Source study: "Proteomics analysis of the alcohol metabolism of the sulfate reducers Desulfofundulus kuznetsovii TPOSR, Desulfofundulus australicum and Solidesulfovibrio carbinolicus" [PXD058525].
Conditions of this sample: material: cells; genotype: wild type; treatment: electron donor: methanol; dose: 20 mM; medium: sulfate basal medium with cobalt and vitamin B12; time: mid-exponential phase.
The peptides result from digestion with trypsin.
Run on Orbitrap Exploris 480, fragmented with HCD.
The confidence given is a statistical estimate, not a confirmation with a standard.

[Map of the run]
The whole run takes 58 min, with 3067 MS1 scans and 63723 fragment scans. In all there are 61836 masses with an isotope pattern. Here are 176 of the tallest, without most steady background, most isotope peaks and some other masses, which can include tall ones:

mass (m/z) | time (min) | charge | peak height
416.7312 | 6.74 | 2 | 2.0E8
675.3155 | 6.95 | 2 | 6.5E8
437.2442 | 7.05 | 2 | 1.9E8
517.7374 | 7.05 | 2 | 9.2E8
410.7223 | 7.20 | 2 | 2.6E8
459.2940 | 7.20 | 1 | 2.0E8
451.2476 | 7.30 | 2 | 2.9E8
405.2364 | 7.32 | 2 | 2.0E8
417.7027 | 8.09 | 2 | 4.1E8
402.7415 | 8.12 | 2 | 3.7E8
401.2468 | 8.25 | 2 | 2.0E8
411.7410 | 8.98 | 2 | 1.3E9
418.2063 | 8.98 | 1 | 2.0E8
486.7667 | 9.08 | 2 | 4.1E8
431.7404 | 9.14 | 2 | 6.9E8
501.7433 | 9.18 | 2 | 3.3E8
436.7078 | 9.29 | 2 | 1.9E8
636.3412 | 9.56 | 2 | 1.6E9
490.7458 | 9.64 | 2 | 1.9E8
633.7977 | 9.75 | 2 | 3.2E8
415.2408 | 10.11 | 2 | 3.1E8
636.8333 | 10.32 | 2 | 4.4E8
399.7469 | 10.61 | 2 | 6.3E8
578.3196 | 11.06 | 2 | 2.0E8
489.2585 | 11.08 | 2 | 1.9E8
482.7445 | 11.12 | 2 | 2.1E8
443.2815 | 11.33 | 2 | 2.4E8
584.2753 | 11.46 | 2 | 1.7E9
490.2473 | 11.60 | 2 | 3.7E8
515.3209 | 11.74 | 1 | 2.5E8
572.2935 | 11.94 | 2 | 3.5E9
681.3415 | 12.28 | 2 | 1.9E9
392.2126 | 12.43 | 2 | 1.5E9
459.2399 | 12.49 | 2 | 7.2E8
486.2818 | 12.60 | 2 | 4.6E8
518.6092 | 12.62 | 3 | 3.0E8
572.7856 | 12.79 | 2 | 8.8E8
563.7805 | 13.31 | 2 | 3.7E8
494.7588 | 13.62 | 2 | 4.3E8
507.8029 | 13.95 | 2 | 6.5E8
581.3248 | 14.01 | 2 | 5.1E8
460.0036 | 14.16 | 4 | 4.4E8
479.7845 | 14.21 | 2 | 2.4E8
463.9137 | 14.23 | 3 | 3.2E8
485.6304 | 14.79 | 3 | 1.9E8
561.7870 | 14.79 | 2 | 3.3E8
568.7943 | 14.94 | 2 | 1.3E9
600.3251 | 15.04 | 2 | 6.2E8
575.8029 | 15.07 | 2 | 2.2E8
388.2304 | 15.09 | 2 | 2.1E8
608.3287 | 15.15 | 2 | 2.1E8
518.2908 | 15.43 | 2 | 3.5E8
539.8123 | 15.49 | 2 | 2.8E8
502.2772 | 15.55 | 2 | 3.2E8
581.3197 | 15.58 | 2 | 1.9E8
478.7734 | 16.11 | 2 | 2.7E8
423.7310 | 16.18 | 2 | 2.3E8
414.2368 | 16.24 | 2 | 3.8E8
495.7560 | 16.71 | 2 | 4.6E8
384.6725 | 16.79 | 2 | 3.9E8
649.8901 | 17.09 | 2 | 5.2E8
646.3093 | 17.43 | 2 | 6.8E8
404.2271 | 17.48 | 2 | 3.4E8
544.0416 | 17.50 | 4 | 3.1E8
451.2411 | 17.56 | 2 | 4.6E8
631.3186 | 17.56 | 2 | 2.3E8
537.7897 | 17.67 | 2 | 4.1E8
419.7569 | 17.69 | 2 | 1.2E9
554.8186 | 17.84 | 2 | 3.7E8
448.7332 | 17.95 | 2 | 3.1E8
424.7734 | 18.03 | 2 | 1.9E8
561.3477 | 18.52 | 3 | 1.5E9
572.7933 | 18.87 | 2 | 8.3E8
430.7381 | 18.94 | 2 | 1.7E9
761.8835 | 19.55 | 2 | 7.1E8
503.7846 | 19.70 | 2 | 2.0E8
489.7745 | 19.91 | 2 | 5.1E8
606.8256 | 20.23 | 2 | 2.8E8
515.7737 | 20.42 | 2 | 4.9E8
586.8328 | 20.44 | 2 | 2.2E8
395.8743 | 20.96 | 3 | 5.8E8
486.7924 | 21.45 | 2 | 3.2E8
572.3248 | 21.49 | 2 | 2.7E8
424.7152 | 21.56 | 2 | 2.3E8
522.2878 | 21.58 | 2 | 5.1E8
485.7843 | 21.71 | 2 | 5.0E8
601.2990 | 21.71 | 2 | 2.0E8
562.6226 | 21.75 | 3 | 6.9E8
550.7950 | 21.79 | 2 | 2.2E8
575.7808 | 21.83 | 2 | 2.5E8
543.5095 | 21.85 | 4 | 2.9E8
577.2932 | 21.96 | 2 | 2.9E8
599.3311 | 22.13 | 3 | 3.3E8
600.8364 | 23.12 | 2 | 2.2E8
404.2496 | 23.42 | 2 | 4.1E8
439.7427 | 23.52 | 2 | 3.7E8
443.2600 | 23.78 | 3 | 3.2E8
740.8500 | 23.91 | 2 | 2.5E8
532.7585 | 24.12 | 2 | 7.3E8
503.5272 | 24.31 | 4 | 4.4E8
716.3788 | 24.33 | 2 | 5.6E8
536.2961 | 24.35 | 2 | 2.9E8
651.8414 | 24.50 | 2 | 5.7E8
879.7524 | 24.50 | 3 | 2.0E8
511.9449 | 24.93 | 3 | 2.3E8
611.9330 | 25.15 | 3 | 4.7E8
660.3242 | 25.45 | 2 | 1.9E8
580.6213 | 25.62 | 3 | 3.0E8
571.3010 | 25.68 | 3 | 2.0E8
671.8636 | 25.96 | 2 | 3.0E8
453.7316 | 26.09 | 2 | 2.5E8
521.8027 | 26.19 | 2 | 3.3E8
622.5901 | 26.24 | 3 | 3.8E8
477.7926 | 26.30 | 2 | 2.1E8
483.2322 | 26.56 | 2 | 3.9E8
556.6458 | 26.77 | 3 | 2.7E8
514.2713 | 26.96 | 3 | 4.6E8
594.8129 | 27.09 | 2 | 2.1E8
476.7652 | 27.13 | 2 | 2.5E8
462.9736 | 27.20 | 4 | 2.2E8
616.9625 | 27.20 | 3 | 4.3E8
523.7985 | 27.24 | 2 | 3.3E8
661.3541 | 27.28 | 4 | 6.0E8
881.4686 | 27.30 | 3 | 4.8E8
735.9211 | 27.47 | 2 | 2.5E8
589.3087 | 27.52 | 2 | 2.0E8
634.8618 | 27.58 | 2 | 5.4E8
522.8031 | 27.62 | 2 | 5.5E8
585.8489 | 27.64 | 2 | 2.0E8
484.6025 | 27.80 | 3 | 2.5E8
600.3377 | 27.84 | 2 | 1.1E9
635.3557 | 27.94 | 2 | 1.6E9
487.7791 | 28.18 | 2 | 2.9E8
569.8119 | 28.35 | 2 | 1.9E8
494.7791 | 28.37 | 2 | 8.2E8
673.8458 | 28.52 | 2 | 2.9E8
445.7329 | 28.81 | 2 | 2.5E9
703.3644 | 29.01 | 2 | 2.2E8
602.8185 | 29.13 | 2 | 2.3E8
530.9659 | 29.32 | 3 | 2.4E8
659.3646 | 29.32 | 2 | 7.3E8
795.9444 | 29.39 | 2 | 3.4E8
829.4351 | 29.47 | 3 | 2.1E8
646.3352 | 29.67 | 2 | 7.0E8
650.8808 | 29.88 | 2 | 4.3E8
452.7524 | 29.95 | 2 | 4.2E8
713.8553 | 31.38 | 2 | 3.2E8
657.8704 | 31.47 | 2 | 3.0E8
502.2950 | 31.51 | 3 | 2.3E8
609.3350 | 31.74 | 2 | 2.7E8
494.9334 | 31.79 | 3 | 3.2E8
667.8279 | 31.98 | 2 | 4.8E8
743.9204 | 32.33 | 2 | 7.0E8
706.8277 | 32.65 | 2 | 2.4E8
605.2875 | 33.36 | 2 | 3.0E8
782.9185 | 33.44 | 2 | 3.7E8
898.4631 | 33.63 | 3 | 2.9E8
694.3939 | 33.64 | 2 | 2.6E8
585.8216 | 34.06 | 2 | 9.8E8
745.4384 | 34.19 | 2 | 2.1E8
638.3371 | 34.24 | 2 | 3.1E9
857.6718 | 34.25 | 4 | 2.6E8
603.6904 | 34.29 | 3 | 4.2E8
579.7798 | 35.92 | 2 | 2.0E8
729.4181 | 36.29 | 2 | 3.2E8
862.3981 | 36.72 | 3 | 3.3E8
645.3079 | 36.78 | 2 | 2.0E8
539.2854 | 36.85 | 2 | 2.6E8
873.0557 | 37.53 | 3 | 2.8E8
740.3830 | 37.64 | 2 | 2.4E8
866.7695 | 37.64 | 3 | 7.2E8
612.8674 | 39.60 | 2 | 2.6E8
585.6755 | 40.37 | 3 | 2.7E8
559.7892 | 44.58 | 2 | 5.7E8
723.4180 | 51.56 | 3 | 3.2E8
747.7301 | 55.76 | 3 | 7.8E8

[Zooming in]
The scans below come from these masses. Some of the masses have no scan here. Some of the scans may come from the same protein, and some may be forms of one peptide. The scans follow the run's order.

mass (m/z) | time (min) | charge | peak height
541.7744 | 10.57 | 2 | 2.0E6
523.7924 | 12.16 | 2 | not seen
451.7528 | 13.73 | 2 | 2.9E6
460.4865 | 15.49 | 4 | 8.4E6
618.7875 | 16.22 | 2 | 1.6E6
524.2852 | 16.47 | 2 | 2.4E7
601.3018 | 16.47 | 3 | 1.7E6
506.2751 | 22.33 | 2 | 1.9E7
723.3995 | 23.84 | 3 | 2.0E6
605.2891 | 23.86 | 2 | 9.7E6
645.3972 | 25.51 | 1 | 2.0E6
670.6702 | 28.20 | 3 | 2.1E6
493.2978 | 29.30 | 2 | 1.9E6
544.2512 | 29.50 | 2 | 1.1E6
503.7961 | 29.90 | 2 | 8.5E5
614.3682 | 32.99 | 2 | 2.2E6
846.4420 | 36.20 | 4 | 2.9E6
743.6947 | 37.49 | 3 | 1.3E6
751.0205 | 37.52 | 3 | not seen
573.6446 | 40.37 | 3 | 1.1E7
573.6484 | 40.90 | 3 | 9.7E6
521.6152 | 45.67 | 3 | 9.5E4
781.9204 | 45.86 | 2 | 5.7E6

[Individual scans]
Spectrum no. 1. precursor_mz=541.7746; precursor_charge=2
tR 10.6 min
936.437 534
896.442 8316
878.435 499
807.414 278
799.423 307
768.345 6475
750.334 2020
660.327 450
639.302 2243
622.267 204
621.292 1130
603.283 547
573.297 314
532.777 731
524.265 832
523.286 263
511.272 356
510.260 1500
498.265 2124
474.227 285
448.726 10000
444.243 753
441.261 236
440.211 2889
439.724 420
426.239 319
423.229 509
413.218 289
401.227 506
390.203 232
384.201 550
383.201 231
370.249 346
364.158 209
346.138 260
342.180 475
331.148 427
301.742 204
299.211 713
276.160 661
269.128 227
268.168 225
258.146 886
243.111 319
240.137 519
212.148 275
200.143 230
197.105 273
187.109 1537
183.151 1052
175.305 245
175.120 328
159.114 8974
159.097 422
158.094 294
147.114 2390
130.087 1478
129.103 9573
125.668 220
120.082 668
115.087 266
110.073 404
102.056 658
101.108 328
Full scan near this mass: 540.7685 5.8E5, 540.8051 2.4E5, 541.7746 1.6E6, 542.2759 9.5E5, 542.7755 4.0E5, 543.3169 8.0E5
Fragment assignments: 147.114 y1; 276.160 y2; 423.229 y3; 510.260 y4; 639.302 y5; 768.345 y6; 896.442 y7; 448.726 y7++; 498.265 y8++; 187.109 b2; 444.243 b4; 573.297 b5; 660.327 b6; 936.437 b8; 129.103 y1-H2O; 130.087 y1-NH3; 258.146 y2-H2O; 621.292 y5-H2O; 750.334 y6-H2O; 878.435 y7-H2O; 439.724 y7-H2O++; 440.211 y7-NH3++; 426.239 b4-H2O; 159.114 a2; 532.777 prec-H2O++; 474.227 int(KEES); 101.108 imm K; 102.056 imm E; 120.082 imm F
Ranked matches:
1. SVKEESFEK, 0.99
From: Exodeoxyribonuclease 7 small subunit (xseB, A0A4P6HN23, Solidesulfovibrio carbinolicus)

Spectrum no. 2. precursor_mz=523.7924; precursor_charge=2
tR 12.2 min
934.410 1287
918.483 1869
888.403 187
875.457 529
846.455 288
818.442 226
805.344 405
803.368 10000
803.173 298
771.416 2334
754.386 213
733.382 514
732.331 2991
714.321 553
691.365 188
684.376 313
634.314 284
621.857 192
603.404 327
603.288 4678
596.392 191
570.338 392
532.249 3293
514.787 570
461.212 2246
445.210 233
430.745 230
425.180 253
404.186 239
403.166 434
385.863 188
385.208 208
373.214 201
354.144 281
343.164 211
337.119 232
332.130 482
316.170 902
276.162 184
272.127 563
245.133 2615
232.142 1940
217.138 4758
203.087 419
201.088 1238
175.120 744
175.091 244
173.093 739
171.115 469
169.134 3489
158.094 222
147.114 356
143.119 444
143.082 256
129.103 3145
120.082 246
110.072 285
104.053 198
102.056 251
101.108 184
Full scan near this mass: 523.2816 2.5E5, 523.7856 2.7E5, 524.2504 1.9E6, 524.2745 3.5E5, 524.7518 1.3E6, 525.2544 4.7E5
Fragment assignments: 175.120 y1; 570.338 y5; 684.376 y6; 771.416 y7; 918.483 y8; 158.094 y1-NH3; 754.386 y7-NH3; 101.108 a1; 514.787 prec-H2O++; 120.082 imm F
Ranked matches:
1. KFSNGPQIR, 0.90
From: Uncharacterized protein (C3Y92_16525, A0A4P6HRC0, Solidesulfovibrio carbinolicus)
Likely also present: LMAEAAGGDGR [z=2] - 232.142 y2; 245.133 b2; 316.170 b3; 445.210 b4; 461.212 y5; 532.249 y6; 603.288 y7; 732.331 y8; 803.368 y9; 934.410 y10

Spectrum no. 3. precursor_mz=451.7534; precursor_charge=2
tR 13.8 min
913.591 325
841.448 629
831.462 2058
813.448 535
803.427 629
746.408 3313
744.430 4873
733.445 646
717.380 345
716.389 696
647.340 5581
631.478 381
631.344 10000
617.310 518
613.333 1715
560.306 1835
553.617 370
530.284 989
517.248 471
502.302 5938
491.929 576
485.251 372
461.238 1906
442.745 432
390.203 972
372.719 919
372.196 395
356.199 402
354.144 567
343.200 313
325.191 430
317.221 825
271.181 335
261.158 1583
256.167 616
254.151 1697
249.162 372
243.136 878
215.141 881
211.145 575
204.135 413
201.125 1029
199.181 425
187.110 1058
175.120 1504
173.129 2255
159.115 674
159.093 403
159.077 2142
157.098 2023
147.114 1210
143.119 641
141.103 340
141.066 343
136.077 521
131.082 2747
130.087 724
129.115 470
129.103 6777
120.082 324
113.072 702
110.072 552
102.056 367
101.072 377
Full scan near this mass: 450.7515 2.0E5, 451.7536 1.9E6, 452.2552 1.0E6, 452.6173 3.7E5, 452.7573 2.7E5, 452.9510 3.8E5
Fragment assignments: 147.114 y1; 204.135 y2; 261.158 y3; 390.203 y4; 461.238 y5; 560.306 y6; 647.340 y7; 746.408 y8; 157.098 b2; 256.167 b3; 343.200 b4; 130.087 y1-NH3; 187.110 y2-NH3; 325.191 b4-H2O; 129.103 a2; 442.745 prec-H2O++; 102.056 imm E
Ranked matches:
1. GVVSVAEGGK, 0.99
From: Diadenylate cyclase (dacA, A0A4P6HP72, Solidesulfovibrio carbinolicus)

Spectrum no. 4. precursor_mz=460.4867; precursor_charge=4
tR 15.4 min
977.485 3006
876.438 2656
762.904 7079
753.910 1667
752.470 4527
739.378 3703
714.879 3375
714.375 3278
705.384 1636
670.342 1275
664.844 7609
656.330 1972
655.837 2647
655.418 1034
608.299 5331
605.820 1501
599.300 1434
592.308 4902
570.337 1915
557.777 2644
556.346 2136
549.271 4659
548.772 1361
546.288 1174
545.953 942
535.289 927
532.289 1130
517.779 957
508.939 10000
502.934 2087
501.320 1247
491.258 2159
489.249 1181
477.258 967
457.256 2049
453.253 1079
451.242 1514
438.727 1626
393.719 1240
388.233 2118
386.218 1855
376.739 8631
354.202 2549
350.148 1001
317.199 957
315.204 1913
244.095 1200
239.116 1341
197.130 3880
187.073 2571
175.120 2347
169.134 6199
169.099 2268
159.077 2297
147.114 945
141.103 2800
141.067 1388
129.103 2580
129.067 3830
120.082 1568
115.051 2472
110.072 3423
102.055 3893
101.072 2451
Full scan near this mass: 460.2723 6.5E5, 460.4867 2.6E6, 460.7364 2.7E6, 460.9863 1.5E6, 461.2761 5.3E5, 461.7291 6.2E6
Fragment assignments: 175.120 y1; 491.258 y5; 592.308 y6; 739.378 y7; 876.438 y8; 438.727 y8++; 977.485 y9; 489.249 y9++; 557.777 y10++; 608.299 y11++; 664.844 y12++; 714.375 y13++; 762.904 y14++; 508.939 y14+++; 129.067 b2; 548.772 y10-H2O++; 599.300 y11-H2O++; 655.837 y12-H2O++; 656.330 y12-NH3++; 101.072 a2; 115.051 int(GG); 141.067 int(TG-H2O); 159.077 int(TG); 169.134 int(PV-CO); 187.073 int(GE); 197.130 int(PV); 239.116 int(TH); 244.095 int(GGE); 102.055 imm E; 110.072 imm H; 120.082 imm F; 714.879 y13++ 13C
Ranked matches:
1. AGGEPVITHTHFTGTGTR, 0.99
From: Uncharacterized protein (C3Y92_16525, A0A4P6HRC0, Solidesulfovibrio carbinolicus)

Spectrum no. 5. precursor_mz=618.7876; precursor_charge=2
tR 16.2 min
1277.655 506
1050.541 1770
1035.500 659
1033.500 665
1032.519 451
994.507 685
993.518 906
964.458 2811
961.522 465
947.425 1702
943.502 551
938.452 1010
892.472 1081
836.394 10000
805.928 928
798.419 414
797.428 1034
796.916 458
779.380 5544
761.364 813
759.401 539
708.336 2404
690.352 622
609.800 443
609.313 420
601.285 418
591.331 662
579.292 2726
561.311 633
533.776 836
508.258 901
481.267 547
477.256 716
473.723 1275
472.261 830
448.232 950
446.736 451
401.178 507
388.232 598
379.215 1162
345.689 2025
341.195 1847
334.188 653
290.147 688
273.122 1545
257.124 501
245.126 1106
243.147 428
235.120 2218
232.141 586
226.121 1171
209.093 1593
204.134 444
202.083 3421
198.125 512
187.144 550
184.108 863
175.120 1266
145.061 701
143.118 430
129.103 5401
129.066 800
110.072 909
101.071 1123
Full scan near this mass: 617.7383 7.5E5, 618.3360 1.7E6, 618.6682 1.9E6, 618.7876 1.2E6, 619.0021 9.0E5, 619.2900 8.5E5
Fragment assignments: 175.120 y1; 232.141 y2; 379.215 y3; 508.258 y4; 579.292 y5; 708.336 y6; 779.380 y7; 836.394 y8; 964.458 y9; 1035.500 y10; 145.061 b2; 202.083 b3; 273.122 b4; 401.178 b5; 761.364 y7-H2O; 947.425 y9-NH3; 473.723 y9-H2O++; 245.126 a4; 129.066 int(GA); 257.124 int(GAQ); 101.071 imm Q
Ranked matches:
1. SGGAQGAEAEFGR, 0.99
From: Uncharacterized protein (C3Y92_16525, A0A4P6HRC0, Solidesulfovibrio carbinolicus)

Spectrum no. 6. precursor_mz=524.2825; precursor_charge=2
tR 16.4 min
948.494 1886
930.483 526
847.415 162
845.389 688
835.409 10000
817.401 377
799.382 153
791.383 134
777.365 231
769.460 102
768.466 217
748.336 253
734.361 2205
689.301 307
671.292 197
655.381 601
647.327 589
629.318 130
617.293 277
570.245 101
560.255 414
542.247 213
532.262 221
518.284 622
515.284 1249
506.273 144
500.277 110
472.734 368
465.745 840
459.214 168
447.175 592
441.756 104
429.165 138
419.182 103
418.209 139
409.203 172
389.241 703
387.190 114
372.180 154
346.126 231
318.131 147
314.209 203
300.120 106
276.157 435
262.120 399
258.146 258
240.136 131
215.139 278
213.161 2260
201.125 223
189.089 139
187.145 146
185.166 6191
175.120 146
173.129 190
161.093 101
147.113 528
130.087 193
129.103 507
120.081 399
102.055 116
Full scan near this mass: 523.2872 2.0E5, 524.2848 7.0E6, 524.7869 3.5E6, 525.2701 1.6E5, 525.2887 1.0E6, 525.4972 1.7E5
Fragment assignments: 147.113 y1; 276.157 y2; 389.241 y3; 518.284 y4; 647.327 y5; 734.361 y6; 835.409 y7; 418.209 y7++; 948.494 y8; 213.161 b2; 314.209 b3; 129.103 y1-H2O; 130.087 y1-NH3; 258.146 y2-H2O; 500.277 y4-H2O; 629.318 y5-H2O; 817.401 y7-H2O; 409.203 y7-H2O++; 930.483 y8-H2O; 465.745 y8-H2O++; 185.166 a2; 515.284 prec-H2O++; 161.093 int(TS-CO); 187.145 int(LT-CO); 189.089 int(TS); 215.139 int(LT); 300.120 int(TSE-H2O); 318.131 int(TSE); 346.126 int(SEE); 372.180 int(EEL); 447.175 int(TSEE); 459.214 int(SEEL); 102.055 imm E
Ranked matches:
1. VLTSEELEK, 0.99
From: Uncharacterized protein (C3Y92_16525, A0A4P6HRC0, Solidesulfovibrio carbinolicus)

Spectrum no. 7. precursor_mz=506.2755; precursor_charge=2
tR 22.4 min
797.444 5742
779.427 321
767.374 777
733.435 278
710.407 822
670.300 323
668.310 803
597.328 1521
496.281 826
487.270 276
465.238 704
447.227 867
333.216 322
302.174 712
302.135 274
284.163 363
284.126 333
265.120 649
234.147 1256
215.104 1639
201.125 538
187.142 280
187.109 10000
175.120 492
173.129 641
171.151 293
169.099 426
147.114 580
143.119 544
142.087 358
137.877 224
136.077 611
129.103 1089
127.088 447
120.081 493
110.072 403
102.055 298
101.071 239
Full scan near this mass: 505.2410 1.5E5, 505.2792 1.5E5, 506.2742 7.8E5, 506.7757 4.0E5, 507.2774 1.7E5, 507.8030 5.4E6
Fragment assignments: 147.114 y1; 234.147 y2; 333.216 y3; 496.281 y4; 597.328 y5; 710.407 y6; 797.444 y7; 215.104 b2; 302.135 b3; 129.103 y1-H2O; 779.427 y7-H2O; 284.126 b3-H2O; 187.109 a2; 173.129 int(SL-CO); 201.125 int(SL); 265.120 int(TY); 284.163 int(SLT-H2O); 302.174 int(SLT); 465.238 int(SLTY); 136.077 imm Y
Ranked matches:
1. DVSLTYVSK, 0.99
From: Uncharacterized protein (C3Y92_16525, A0A4P6HRC0, Solidesulfovibrio carbinolicus)

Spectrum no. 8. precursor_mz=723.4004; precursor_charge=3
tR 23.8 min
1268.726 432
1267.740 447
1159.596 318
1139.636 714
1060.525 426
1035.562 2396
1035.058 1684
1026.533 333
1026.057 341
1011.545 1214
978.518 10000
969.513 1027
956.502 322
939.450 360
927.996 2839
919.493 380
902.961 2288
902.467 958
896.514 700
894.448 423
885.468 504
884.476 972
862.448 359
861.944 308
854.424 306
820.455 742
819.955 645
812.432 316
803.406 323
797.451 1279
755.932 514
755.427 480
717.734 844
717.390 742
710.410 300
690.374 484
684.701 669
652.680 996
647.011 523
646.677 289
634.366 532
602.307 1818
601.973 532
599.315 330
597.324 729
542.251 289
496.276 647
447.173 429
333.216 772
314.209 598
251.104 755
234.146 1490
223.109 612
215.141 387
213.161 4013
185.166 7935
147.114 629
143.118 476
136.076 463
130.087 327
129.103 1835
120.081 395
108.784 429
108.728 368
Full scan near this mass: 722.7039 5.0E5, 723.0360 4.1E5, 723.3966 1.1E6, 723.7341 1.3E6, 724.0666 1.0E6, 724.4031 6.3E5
Relative to scan 6, this peptide measures about 1120.63 Da heavier. Shared peaks include that scan's b2, b3 and y1. Shifted by that mass, divided by the ion's charge: that scan's y7++ to 978.518 (y17++ here).
Fragment assignments: 147.114 y1; 234.146 y2; 333.216 y3; 496.276 y4; 597.324 y5; 710.410 y6; 797.451 y7; 896.514 y8; 1011.545 y9; 1139.636 y10; 1267.740 y11; 634.366 y11++; 755.427 y13++; 819.955 y14++; 884.476 y15++; 927.996 y16++; 978.518 y17++; 652.680 y17+++; 1035.058 y18++; 213.161 b2; 314.209 b3; 129.103 y1-H2O; 130.087 y1-NH3; 690.374 y12-NH3++; 969.513 y17-H2O++; 1026.057 y18-H2O++; 185.166 a2; 717.390 prec-H2O+++; 215.141 int(LT); 447.173 int(TSEE); 136.076 imm Y; 755.932 y13++ 13C; 820.455 y14++ 13C; 1035.562 y18++ 13C
Ranked matches:
1. VLTSEELEKKDVSLTYVSK, 0.99
From: Uncharacterized protein (C3Y92_16525, A0A4P6HRC0, Solidesulfovibrio carbinolicus)

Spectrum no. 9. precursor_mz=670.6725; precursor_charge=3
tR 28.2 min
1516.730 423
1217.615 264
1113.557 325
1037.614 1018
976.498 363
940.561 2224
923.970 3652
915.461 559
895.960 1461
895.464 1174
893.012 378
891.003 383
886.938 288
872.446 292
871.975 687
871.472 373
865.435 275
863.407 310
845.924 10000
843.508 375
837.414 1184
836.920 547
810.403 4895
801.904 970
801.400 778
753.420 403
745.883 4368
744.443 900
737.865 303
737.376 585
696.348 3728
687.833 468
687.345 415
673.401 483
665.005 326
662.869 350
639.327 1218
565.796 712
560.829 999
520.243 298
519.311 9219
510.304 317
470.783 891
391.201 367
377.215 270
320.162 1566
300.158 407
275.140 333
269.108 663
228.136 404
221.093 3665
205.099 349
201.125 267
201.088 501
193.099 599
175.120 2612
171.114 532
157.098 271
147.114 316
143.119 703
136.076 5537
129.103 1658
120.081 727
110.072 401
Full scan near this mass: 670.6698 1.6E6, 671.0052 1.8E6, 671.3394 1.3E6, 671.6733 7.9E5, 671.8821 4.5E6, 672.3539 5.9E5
Fragment assignments: 175.120 y1; 753.420 y6; 377.215 y6++; 565.796 y9++; 639.327 y10++; 696.348 y11++; 745.883 y12++; 810.403 y13++; 845.924 y14++; 895.464 y15++; 923.970 y16++; 221.093 b2; 320.162 b3; 391.201 b4; 520.243 b5; 865.435 y7-NH3; 1113.557 y9-NH3; 687.345 y11-H2O++; 687.833 y11-NH3++; 737.376 y12-NH3++; 801.400 y13-H2O++; 836.920 y14-H2O++; 837.414 y14-NH3++; 886.938 y15-NH3++; 915.461 y16-NH3++; 193.099 a2; 129.103 int(GV-CO); 143.119 int(VA-CO); 157.098 int(GV); 171.114 int(VA); 201.088 int(AE); 228.136 int(GVA); 300.158 int(VAE); 110.072 imm H; 120.081 imm F; 136.076 imm Y; 801.904 y13-H2O++ 13C; 895.960 y15++ 13C
Ranked matches:
1. YGVAEVNFTFEGHRIDR, 0.99
From: Uncharacterized protein (C3Y92_16525, A0A4P6HRC0, Solidesulfovibrio carbinolicus)

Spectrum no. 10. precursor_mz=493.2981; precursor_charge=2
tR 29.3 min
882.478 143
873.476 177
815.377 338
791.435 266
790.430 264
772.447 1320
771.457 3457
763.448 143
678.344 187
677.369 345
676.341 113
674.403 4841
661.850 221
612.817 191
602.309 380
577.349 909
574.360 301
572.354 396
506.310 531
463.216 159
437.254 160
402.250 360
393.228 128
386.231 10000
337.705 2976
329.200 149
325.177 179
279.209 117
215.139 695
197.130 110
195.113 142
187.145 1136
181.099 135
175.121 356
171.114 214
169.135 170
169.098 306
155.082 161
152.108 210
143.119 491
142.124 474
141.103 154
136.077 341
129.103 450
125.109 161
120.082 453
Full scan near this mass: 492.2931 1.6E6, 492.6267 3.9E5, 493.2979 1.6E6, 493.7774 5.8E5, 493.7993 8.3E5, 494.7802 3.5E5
Fragment assignments: 175.121 y1; 393.228 y3; 506.310 y4; 577.349 y5; 674.403 y6; 337.705 y6++; 771.457 y7; 386.231 y7++; 215.139 b2; 197.130 b2-H2O; 187.145 a2; 141.103 int(PA-CO); 169.098 int(PA); 195.113 int(PP); 120.082 imm F
Ranked matches:
1. LTPPALAFR, 0.99
From: Twitching motility protein PilT (C3Y92_07015, A0A4P6HKH2, Solidesulfovibrio carbinolicus)

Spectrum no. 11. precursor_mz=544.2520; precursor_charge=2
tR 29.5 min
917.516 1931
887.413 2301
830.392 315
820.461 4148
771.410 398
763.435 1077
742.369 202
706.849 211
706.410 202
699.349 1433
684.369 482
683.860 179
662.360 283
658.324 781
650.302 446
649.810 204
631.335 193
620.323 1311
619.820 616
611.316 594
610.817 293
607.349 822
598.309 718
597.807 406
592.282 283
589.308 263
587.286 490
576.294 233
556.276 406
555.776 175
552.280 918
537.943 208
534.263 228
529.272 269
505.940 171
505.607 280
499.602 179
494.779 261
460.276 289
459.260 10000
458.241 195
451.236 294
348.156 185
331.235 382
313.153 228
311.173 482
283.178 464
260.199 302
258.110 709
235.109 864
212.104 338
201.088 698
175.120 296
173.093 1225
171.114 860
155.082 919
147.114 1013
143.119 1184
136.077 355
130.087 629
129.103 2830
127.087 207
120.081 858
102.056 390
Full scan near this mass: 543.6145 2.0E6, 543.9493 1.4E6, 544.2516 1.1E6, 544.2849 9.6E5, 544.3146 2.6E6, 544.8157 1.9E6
Fragment assignments: 175.120 y1; 451.236 y3; 552.280 y4; 699.349 y5; 830.392 y6; 887.413 y7; 201.088 b2; 258.110 b3; 173.093 a2; 102.056 imm E; 120.081 imm F
Ranked matches:
1. AEGMFTFER, 0.99
From: Twitching motility protein PilT (C3Y92_07015, A0A4P6HKH2, Solidesulfovibrio carbinolicus)
Likely also present: VAPGGVFEALK [z=2] - 147.114 y1; 171.114 b2; 260.199 y2; 331.235 y3; 460.276 y4; 607.349 y5; 763.435 y7; 820.461 y8; 917.516 y9

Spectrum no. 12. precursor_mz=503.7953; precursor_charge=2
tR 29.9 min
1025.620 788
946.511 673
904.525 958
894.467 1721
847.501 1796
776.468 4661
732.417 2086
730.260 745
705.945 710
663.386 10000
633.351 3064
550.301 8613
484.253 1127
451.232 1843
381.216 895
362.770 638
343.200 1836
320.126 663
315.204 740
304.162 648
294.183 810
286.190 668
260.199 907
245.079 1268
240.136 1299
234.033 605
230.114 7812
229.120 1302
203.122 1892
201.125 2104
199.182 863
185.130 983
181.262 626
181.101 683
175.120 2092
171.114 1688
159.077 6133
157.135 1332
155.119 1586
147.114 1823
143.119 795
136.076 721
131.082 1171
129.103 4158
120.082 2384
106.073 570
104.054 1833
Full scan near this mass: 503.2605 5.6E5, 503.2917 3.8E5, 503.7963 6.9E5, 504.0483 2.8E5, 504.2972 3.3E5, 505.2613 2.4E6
Fragment assignments: 175.120 y1; 304.162 y2; 451.232 y3; 550.301 y4; 663.386 y5; 776.468 y6; 847.501 y7; 904.525 y8; 159.077 b2; 230.114 b3; 343.200 b4; 131.082 a2; 315.204 a4; 157.135 int(AL-CO); 185.130 int(AL); 120.082 imm F
Ranked matches:
1. TGALIVFER via the M+1 peak, 0.99
From: Diadenylate cyclase (dacA, A0A4P6HP72, Solidesulfovibrio carbinolicus)

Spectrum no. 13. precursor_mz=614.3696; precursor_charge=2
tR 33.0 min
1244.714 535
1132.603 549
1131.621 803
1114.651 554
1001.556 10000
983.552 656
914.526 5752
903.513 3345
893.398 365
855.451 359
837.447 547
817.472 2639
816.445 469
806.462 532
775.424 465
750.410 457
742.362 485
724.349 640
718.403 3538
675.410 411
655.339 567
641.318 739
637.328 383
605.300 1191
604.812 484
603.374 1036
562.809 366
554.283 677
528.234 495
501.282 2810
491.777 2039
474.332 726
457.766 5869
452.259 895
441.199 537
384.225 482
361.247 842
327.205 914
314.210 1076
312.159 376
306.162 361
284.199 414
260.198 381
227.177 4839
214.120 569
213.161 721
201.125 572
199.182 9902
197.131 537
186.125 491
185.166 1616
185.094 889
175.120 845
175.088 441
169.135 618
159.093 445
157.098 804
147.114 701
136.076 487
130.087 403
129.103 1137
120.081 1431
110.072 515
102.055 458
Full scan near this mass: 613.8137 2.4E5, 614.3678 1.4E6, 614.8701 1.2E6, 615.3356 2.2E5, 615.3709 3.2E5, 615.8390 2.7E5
Fragment assignments: 147.114 y1; 260.198 y2; 361.247 y3; 474.332 y4; 603.374 y5; 718.403 y6; 817.472 y7; 914.526 y8; 457.766 y8++; 1001.556 y9; 501.282 y9++; 1114.651 y10; 227.177 b2; 314.210 b3; 129.103 y1-H2O; 130.087 y1-NH3; 983.552 y9-H2O; 199.182 a2; 157.098 int(SP-CO); 169.135 int(PV-CO); 185.094 int(SP); 197.131 int(PV); 201.125 int(IS); 312.159 int(PVD); 441.199 int(PVDE); 554.283 int(PVDEL); 655.339 int(PVDELT); 102.055 imm E
Ranked matches:
1. LISPVDELTLK, 0.99
From: Diadenylate cyclase (dacA, A0A4P6HP72, Solidesulfovibrio carbinolicus)

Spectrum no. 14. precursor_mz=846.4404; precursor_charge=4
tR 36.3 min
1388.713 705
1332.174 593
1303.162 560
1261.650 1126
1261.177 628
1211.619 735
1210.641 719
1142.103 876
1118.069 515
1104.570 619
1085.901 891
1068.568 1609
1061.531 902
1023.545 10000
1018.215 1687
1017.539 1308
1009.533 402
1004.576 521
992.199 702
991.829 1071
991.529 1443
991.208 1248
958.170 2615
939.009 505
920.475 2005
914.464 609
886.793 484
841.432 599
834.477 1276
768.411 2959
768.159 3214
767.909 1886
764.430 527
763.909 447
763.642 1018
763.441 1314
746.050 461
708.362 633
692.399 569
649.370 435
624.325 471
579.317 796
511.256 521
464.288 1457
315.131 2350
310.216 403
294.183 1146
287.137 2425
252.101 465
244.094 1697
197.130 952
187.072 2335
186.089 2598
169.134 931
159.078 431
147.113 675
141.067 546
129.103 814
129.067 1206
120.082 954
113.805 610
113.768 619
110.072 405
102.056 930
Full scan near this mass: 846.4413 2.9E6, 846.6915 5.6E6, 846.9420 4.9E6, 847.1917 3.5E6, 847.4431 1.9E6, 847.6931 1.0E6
Compared with scan 4, this peptide measures about 1543.81 Da heavier. Shared peaks include scan 4's b2. Moved by the same mass, divided by the ion's charge: scan 4's y8++ to 1210.641 (y23++ here), y14+++ to 1023.545 (y29+++ here).
Fragment assignments: 147.113 y1; 294.183 y2; 464.288 y4; 579.317 y5; 692.399 y6; 763.441 y7; 834.477 y8; 1004.576 y10; 939.009 y18++; 1068.568 y21++; 1142.103 y22++; 1210.641 y23++; 886.793 y25+++; 920.475 y26+++; 958.170 y27+++; 1023.545 y29+++; 1104.570 y32+++; 129.067 b2; 186.089 b3; 315.131 b4; 511.256 b6; 624.325 b12++; 129.103 y1-H2O; 1009.533 y20-NH3++; 287.137 a4; 141.067 int(TG-H2O); 159.078 int(TG); 169.134 int(PV-CO); 187.072 int(GE); 197.130 int(PV); 244.094 int(NE); 310.216 int(PVI); 649.370 int(PVITHT); 102.056 imm E; 110.072 imm H; 120.082 imm F
Ranked matches:
1. AGGEPVITHTHFTGTGTRFPNEAGLAAIDGLFK, 0.99
From: Uncharacterized protein (C3Y92_16525, A0A4P6HRC0, Solidesulfovibrio carbinolicus)

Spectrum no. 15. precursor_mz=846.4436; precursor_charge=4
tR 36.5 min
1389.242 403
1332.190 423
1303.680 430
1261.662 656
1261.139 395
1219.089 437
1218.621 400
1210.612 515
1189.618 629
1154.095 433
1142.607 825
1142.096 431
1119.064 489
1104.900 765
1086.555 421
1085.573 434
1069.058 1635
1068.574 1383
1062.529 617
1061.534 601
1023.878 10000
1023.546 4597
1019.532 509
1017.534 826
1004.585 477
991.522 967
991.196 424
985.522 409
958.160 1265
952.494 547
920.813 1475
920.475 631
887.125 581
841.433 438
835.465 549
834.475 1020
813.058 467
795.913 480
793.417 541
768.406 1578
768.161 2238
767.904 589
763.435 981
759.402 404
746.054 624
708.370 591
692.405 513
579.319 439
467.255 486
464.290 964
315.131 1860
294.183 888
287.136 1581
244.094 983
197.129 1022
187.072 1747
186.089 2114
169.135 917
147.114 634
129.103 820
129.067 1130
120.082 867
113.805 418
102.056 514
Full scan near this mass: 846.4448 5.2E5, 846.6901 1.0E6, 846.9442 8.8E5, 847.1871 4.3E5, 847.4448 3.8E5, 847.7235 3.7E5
The same precursor as scan 14 and at about the same time. Shared peaks include scan 14's y7, y8, y10, y21++, y22++, y26+++, y27+++ and y29+++.
Fragment assignments: 147.114 y1; 294.183 y2; 464.290 y4; 579.319 y5; 692.405 y6; 763.435 y7; 834.475 y8; 1004.585 y10; 708.370 y14++; 1068.574 y21++; 1142.096 y22++; 1210.612 y23++; 1261.139 y24++; 920.475 y26+++; 958.160 y27+++; 991.196 y28+++; 1023.546 y29+++; 1085.573 y31+++; 129.067 b2; 186.089 b3; 315.131 b4; 1218.621 b24++; 129.103 y1-H2O; 287.136 a4; 244.094 int(GGE); 102.056 imm E; 120.082 imm F; 920.813 y26+++ 13C; 991.522 y28+++ 13C; 1023.878 y29+++ 13C; 1142.607 y22++ 13C
Ranked matches:
1. AGGEPVITHTHFTGTGTRFPNEAGLAAIDGLFK, 0.99
From: Uncharacterized protein (C3Y92_16525, A0A4P6HRC0, Solidesulfovibrio carbinolicus)

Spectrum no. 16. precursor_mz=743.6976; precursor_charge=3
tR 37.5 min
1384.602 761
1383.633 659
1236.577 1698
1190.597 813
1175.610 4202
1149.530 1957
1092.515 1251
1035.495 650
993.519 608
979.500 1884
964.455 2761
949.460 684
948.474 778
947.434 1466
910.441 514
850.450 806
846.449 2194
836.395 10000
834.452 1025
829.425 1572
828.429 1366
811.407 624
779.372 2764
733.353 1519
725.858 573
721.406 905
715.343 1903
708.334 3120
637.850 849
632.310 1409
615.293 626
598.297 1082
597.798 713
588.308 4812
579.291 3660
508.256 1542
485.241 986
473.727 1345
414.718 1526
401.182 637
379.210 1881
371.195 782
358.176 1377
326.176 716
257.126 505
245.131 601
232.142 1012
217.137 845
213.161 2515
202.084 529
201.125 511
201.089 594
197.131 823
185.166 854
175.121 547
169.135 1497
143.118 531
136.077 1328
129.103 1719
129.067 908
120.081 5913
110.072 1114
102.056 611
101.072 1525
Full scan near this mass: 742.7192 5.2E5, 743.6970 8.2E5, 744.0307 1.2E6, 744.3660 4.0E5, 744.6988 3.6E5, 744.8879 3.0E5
Compared with scan 5, the neutral mass is about 992.51 Da heavier. Recurring here: scan 5's y3, y4, y5, y6, y7, y8, y9 and y10.
Fragment assignments: 175.121 y1; 232.142 y2; 379.210 y3; 508.256 y4; 579.291 y5; 708.334 y6; 779.372 y7; 836.395 y8; 964.455 y9; 1035.495 y10; 1092.515 y11; 1149.530 y12; 1236.577 y13; 1383.633 y14; 371.195 b4; 485.241 b5; 632.310 b6; 733.353 b7; 846.449 b8; 993.519 b9; 947.434 y9-NH3; 473.727 y9-H2O++; 615.293 b6-NH3; 715.343 b7-H2O; 828.429 b8-H2O; 829.425 b8-NH3; 129.067 int(GA); 201.089 int(AE); 202.084 int(SGG); 257.126 int(GAQ); 101.072 imm Q; 102.056 imm E; 120.081 imm F
Ranked matches:
1. PTATNFTLFSGGAQGAEAEFGR, 0.99
From: Uncharacterized protein (C3Y92_16525, A0A4P6HRC0, Solidesulfovibrio carbinolicus)

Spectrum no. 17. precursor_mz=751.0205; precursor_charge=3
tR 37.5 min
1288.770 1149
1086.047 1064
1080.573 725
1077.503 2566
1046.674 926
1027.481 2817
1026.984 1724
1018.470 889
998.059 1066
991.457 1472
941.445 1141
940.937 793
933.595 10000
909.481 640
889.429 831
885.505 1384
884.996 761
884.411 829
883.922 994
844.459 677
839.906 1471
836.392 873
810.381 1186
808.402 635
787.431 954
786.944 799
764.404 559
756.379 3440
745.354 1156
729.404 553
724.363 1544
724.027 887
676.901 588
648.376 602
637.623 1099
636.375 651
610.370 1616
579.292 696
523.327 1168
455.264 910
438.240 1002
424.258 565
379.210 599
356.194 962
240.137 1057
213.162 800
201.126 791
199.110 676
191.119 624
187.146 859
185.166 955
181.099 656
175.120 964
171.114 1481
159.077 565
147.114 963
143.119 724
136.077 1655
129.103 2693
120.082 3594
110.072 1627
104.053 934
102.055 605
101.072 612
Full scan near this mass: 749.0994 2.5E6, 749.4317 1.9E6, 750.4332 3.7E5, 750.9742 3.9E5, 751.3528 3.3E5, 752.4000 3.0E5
Fragment assignments: 175.120 y1; 379.210 y3; 579.292 y5; 810.381 y16++; 883.922 y17++; 940.937 y18++; 991.457 y19++; 1026.984 y20++; 1077.503 y21++; 199.110 b2; 1018.470 y20-NH3++; 181.099 b2-H2O; 171.114 a2; 745.354 prec-NH3+++; 101.072 imm Q; 102.055 imm E; 120.082 imm F; 941.445 y18++ 13C; 1027.481 y20++ 13C
Ranked matches:
1. PTATNFTLFSGGAQGAEAEFGR with a sodium ion in place of a proton (+21.982 Da) (unlocalised), 0.40
2. none of these, 0.60
From: Uncharacterized protein (C3Y92_16525, A0A4P6HRC0, Solidesulfovibrio carbinolicus), if the peptide is right

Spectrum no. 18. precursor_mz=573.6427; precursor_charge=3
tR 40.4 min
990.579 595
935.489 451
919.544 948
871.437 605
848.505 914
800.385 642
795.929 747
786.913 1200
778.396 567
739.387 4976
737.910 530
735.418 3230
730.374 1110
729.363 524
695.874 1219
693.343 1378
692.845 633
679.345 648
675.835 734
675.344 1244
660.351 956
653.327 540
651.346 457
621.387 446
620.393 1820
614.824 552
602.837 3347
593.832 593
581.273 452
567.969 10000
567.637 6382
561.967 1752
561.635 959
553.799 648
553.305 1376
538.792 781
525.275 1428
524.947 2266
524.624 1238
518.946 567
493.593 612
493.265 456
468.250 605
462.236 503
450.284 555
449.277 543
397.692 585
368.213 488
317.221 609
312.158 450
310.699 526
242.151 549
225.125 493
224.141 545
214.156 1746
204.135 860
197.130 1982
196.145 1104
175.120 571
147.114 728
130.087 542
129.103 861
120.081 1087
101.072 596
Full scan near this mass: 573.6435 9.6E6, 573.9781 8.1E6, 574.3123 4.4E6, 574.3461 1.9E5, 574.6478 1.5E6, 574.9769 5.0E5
Fragment assignments: 175.120 y1; 450.284 y3; 620.393 y5; 310.699 y5++; 735.418 y6; 368.213 y6++; 848.505 y7; 919.544 y8; 990.579 y9; 737.910 y14++; 524.624 y15+++; 729.363 b7; 871.437 b9; 567.969 prec-NH3+++; 242.151 int(AGL); 120.081 imm F
Ranked matches:
1. FPNEAGLAAIDGLFKR, 0.90
From: Uncharacterized protein (C3Y92_16525, A0A4P6HRC0, Solidesulfovibrio carbinolicus)

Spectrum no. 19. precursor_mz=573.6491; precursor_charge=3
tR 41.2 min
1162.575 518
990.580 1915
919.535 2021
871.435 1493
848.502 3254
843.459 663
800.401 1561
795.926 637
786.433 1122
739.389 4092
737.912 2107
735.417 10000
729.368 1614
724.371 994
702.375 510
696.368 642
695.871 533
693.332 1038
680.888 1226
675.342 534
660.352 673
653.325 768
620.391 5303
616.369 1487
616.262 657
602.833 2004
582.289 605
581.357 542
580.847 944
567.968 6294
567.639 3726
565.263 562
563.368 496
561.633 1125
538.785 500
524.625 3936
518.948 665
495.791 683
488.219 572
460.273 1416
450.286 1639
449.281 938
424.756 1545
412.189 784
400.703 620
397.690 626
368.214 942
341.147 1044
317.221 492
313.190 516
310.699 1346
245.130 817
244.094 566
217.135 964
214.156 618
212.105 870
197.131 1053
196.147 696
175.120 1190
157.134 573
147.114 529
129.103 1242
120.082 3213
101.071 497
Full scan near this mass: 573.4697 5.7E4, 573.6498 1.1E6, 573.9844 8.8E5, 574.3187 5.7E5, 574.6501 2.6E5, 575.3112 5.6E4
Same precursor as scan 18. Shared peaks include scan 18's y5++, y6, y6++, y7, y8, y9, y14++ and y15+++.
Fragment assignments: 175.120 y1; 450.286 y3; 563.368 y4; 620.391 y5; 310.699 y5++; 735.417 y6; 368.214 y6++; 848.502 y7; 424.756 y7++; 919.535 y8; 460.273 y8++; 990.580 y9; 495.791 y9++; 580.847 y11++; 616.369 y12++; 680.888 y13++; 737.912 y14++; 786.433 y15++; 524.625 y15+++; 245.130 b2; 488.219 b4; 729.368 b7; 800.401 b8; 871.435 b9; 217.135 a2; 567.639 prec-H2O+++; 567.968 prec-NH3+++; 212.105 int(PN); 244.094 int(NE); 313.190 int(AGLA); 341.147 int(PNE); 582.289 int(PNEAGL); 120.082 imm F
Ranked matches:
1. FPNEAGLAAIDGLFKR, 0.99
From: Uncharacterized protein (C3Y92_16525, A0A4P6HRC0, Solidesulfovibrio carbinolicus)

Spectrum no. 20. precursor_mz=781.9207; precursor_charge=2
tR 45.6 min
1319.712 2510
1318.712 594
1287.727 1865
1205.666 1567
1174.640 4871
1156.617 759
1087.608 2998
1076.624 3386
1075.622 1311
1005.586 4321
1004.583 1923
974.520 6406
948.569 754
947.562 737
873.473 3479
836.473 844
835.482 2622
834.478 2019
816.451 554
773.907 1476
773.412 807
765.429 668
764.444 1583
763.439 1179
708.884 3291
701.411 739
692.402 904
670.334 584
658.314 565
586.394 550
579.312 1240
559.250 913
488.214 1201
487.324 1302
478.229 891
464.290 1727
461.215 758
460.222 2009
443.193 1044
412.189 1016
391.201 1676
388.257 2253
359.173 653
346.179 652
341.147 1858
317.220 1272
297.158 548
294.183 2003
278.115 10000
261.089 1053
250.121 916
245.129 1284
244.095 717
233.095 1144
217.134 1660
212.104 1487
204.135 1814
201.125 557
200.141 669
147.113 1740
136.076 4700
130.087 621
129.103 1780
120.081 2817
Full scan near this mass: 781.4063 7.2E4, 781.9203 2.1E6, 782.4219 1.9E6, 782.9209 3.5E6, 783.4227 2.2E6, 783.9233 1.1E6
Against scan 19, the neutral mass is about 156.10 Da lighter. Shared peaks include scan 19's b2 and b4. Shifted by that mass: that scan's y3 to 294.183 (y2 here), y5 to 464.290 (y4 here), y6 to 579.312 (y5 here), y7 to 692.402 (y6 here), y8 to 763.439 (y7 here).
Fragment assignments: 147.113 y1; 294.183 y2; 464.290 y4; 579.312 y5; 692.402 y6; 763.439 y7; 834.478 y8; 947.562 y9; 1004.583 y10; 1075.622 y11; 1318.712 y13; 245.129 b2; 359.173 b3; 488.214 b4; 559.250 b5; 129.103 y1-H2O; 130.087 y1-NH3; 217.134 a2; 460.222 a4; 773.412 prec-NH3++; 341.147 int(PNE); 120.081 imm F; 773.907 prec-NH3++ 13C; 948.569 y9 13C
Ranked matches:
1. FPNEAGLAAIDGLFK, 0.99
From: Uncharacterized protein (C3Y92_16525, A0A4P6HRC0, Solidesulfovibrio carbinolicus)
Likely also present: YNLSLTGDDVVALGK [z=2] - 204.135 y2; 278.115 b2; 317.220 y3; 388.257 y4; 391.201 b3; 478.229 b4; 487.324 y5; 586.394 y6; 816.451 y8; 873.473 y9; 974.520 y10; 1087.608 y11; 1174.640 y12; 1287.727 y13

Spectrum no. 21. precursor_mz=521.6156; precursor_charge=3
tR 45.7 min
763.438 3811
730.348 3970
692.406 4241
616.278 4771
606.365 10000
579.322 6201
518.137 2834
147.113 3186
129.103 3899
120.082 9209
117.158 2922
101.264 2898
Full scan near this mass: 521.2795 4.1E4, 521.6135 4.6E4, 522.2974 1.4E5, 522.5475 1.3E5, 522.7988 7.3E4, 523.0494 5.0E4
The same neutral mass as scan 20, in a different charge state and at about the same time. Shared peaks include that scan's y1, y5, y6 and y7.
Fragment assignments: 147.113 y1; 579.322 y5; 692.406 y6; 763.438 y7; 616.278 b6; 129.103 y1-H2O; 120.082 imm F
Ranked matches:
1. FPNEAGLAAIDGLFK, 0.90
From: Uncharacterized protein (C3Y92_16525, A0A4P6HRC0, Solidesulfovibrio carbinolicus)

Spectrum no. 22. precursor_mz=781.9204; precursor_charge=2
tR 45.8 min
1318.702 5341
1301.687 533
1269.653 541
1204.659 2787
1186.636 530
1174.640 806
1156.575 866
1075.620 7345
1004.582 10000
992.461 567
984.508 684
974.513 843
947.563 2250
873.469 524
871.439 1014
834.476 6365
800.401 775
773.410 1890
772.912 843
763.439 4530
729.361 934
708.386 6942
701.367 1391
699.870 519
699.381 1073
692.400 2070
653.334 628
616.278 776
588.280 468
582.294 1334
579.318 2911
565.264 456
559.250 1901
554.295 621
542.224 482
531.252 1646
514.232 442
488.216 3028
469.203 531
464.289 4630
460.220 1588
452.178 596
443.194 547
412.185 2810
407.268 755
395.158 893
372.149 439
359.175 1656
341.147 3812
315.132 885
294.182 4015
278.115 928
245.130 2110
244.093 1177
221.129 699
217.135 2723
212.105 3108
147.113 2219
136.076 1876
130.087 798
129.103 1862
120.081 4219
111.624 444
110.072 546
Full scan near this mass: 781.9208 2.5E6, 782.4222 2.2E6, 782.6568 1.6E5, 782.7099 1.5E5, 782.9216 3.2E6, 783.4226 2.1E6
Same precursor as scan 20 and at about the same time. The peaks in common include scan 20's y5, y6, y7, y8, y9, y10, y11 and y13.
Fragment assignments: 147.113 y1; 294.182 y2; 407.268 y3; 464.289 y4; 579.318 y5; 692.400 y6; 763.439 y7; 834.476 y8; 947.563 y9; 1004.582 y10; 1075.620 y11; 1204.659 y12; 1318.702 y13; 708.386 y14++; 245.130 b2; 359.175 b3; 488.216 b4; 559.250 b5; 616.278 b6; 729.361 b7; 800.401 b8; 871.439 b9; 1156.575 b12; 1269.653 b13; 129.103 y1-H2O; 130.087 y1-NH3; 1301.687 y13-NH3; 699.381 y14-H2O++; 699.870 y14-NH3++; 542.224 b5-NH3; 217.135 a2; 460.220 a4; 588.280 a6; 701.367 a7; 772.912 prec-H2O++; 773.410 prec-NH3++; 212.105 int(PN); 244.093 int(NE); 315.132 int(NEA); 341.147 int(PNE); 412.185 int(PNEA); 582.294 int(PNEAGL); 120.081 imm F
Ranked matches:
1. FPNEAGLAAIDGLFK, 0.99
From: Uncharacterized protein (C3Y92_16525, A0A4P6HRC0, Solidesulfovibrio carbinolicus)

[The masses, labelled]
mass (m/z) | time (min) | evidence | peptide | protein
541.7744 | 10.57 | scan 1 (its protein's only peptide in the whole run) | SVKEESFEK | xseB (rests on one peptide)
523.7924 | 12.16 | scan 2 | KFSNGPQIR | Uncharacterized protein (A0A4P6HRC0)
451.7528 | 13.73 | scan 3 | GVVSVAEGGK | dacA
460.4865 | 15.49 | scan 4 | AGGEPVITHTHFTGTGTR | Uncharacterized protein (A0A4P6HRC0)
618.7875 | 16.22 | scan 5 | SGGAQGAEAEFGR | Uncharacterized protein (A0A4P6HRC0)
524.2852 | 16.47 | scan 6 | VLTSEELEK | Uncharacterized protein (A0A4P6HRC0)
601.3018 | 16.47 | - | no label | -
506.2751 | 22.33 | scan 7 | DVSLTYVSK | Uncharacterized protein (A0A4P6HRC0)
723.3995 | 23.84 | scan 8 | VLTSEELEKKDVSLTYVSK | Uncharacterized protein (A0A4P6HRC0)
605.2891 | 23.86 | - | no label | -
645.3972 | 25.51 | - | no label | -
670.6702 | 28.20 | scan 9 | YGVAEVNFTFEGHRIDR | Uncharacterized protein (A0A4P6HRC0)
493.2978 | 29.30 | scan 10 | LTPPALAFR | Twitching motility protein PilT (A0A4P6HKH2)
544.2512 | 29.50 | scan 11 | AEGMFTFER | Twitching motility protein PilT (A0A4P6HKH2)
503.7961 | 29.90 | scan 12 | TGALIVFER via the M+1 peak | dacA
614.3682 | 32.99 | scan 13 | LISPVDELTLK | dacA
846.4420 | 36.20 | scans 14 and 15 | AGGEPVITHTHFTGTGTRFPNEAGLAAIDGLFK | Uncharacterized protein (A0A4P6HRC0)
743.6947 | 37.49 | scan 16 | PTATNFTLFSGGAQGAEAEFGR | Uncharacterized protein (A0A4P6HRC0)
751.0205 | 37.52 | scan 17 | PTATNFTLFSGGAQGAEAEFGR with a sodium ion in place of a proton (+21.982 Da) (unlocalised) (only a guess) | Uncharacterized protein (A0A4P6HRC0), if the peptide is right
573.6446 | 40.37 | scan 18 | FPNEAGLAAIDGLFKR | Uncharacterized protein (A0A4P6HRC0)
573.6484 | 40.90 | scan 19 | FPNEAGLAAIDGLFKR | Uncharacterized protein (A0A4P6HRC0)
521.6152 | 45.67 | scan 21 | FPNEAGLAAIDGLFK | Uncharacterized protein (A0A4P6HRC0)
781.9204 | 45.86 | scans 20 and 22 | FPNEAGLAAIDGLFK | Uncharacterized protein (A0A4P6HRC0)

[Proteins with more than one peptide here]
- Scans 2, 4, 5, 6, 7, 8, 9, 14, 15, 16, 18, 19, 20, 21 and 22: 11 peptides of Uncharacterized protein (C3Y92_16525, A0A4P6HRC0, Solidesulfovibrio carbinolicus). These scans cover residues 2-23, 28-44, 50-68, 73-81 and 147-180 of its 183 residues. Scan 17 may belong here too.
- Scans 3, 12 and 13: 3 peptides of Diadenylate cyclase (dacA, A0A4P6HP72, Solidesulfovibrio carbinolicus). These scans cover residues 126-134 and 224-244 of its 255 residues.
- Scans 10 and 11: 2 peptides of Twitching motility protein PilT (C3Y92_07015, A0A4P6HKH2, Solidesulfovibrio carbinolicus). These scans cover residues 311-319 and 331-339 of its 410 residues.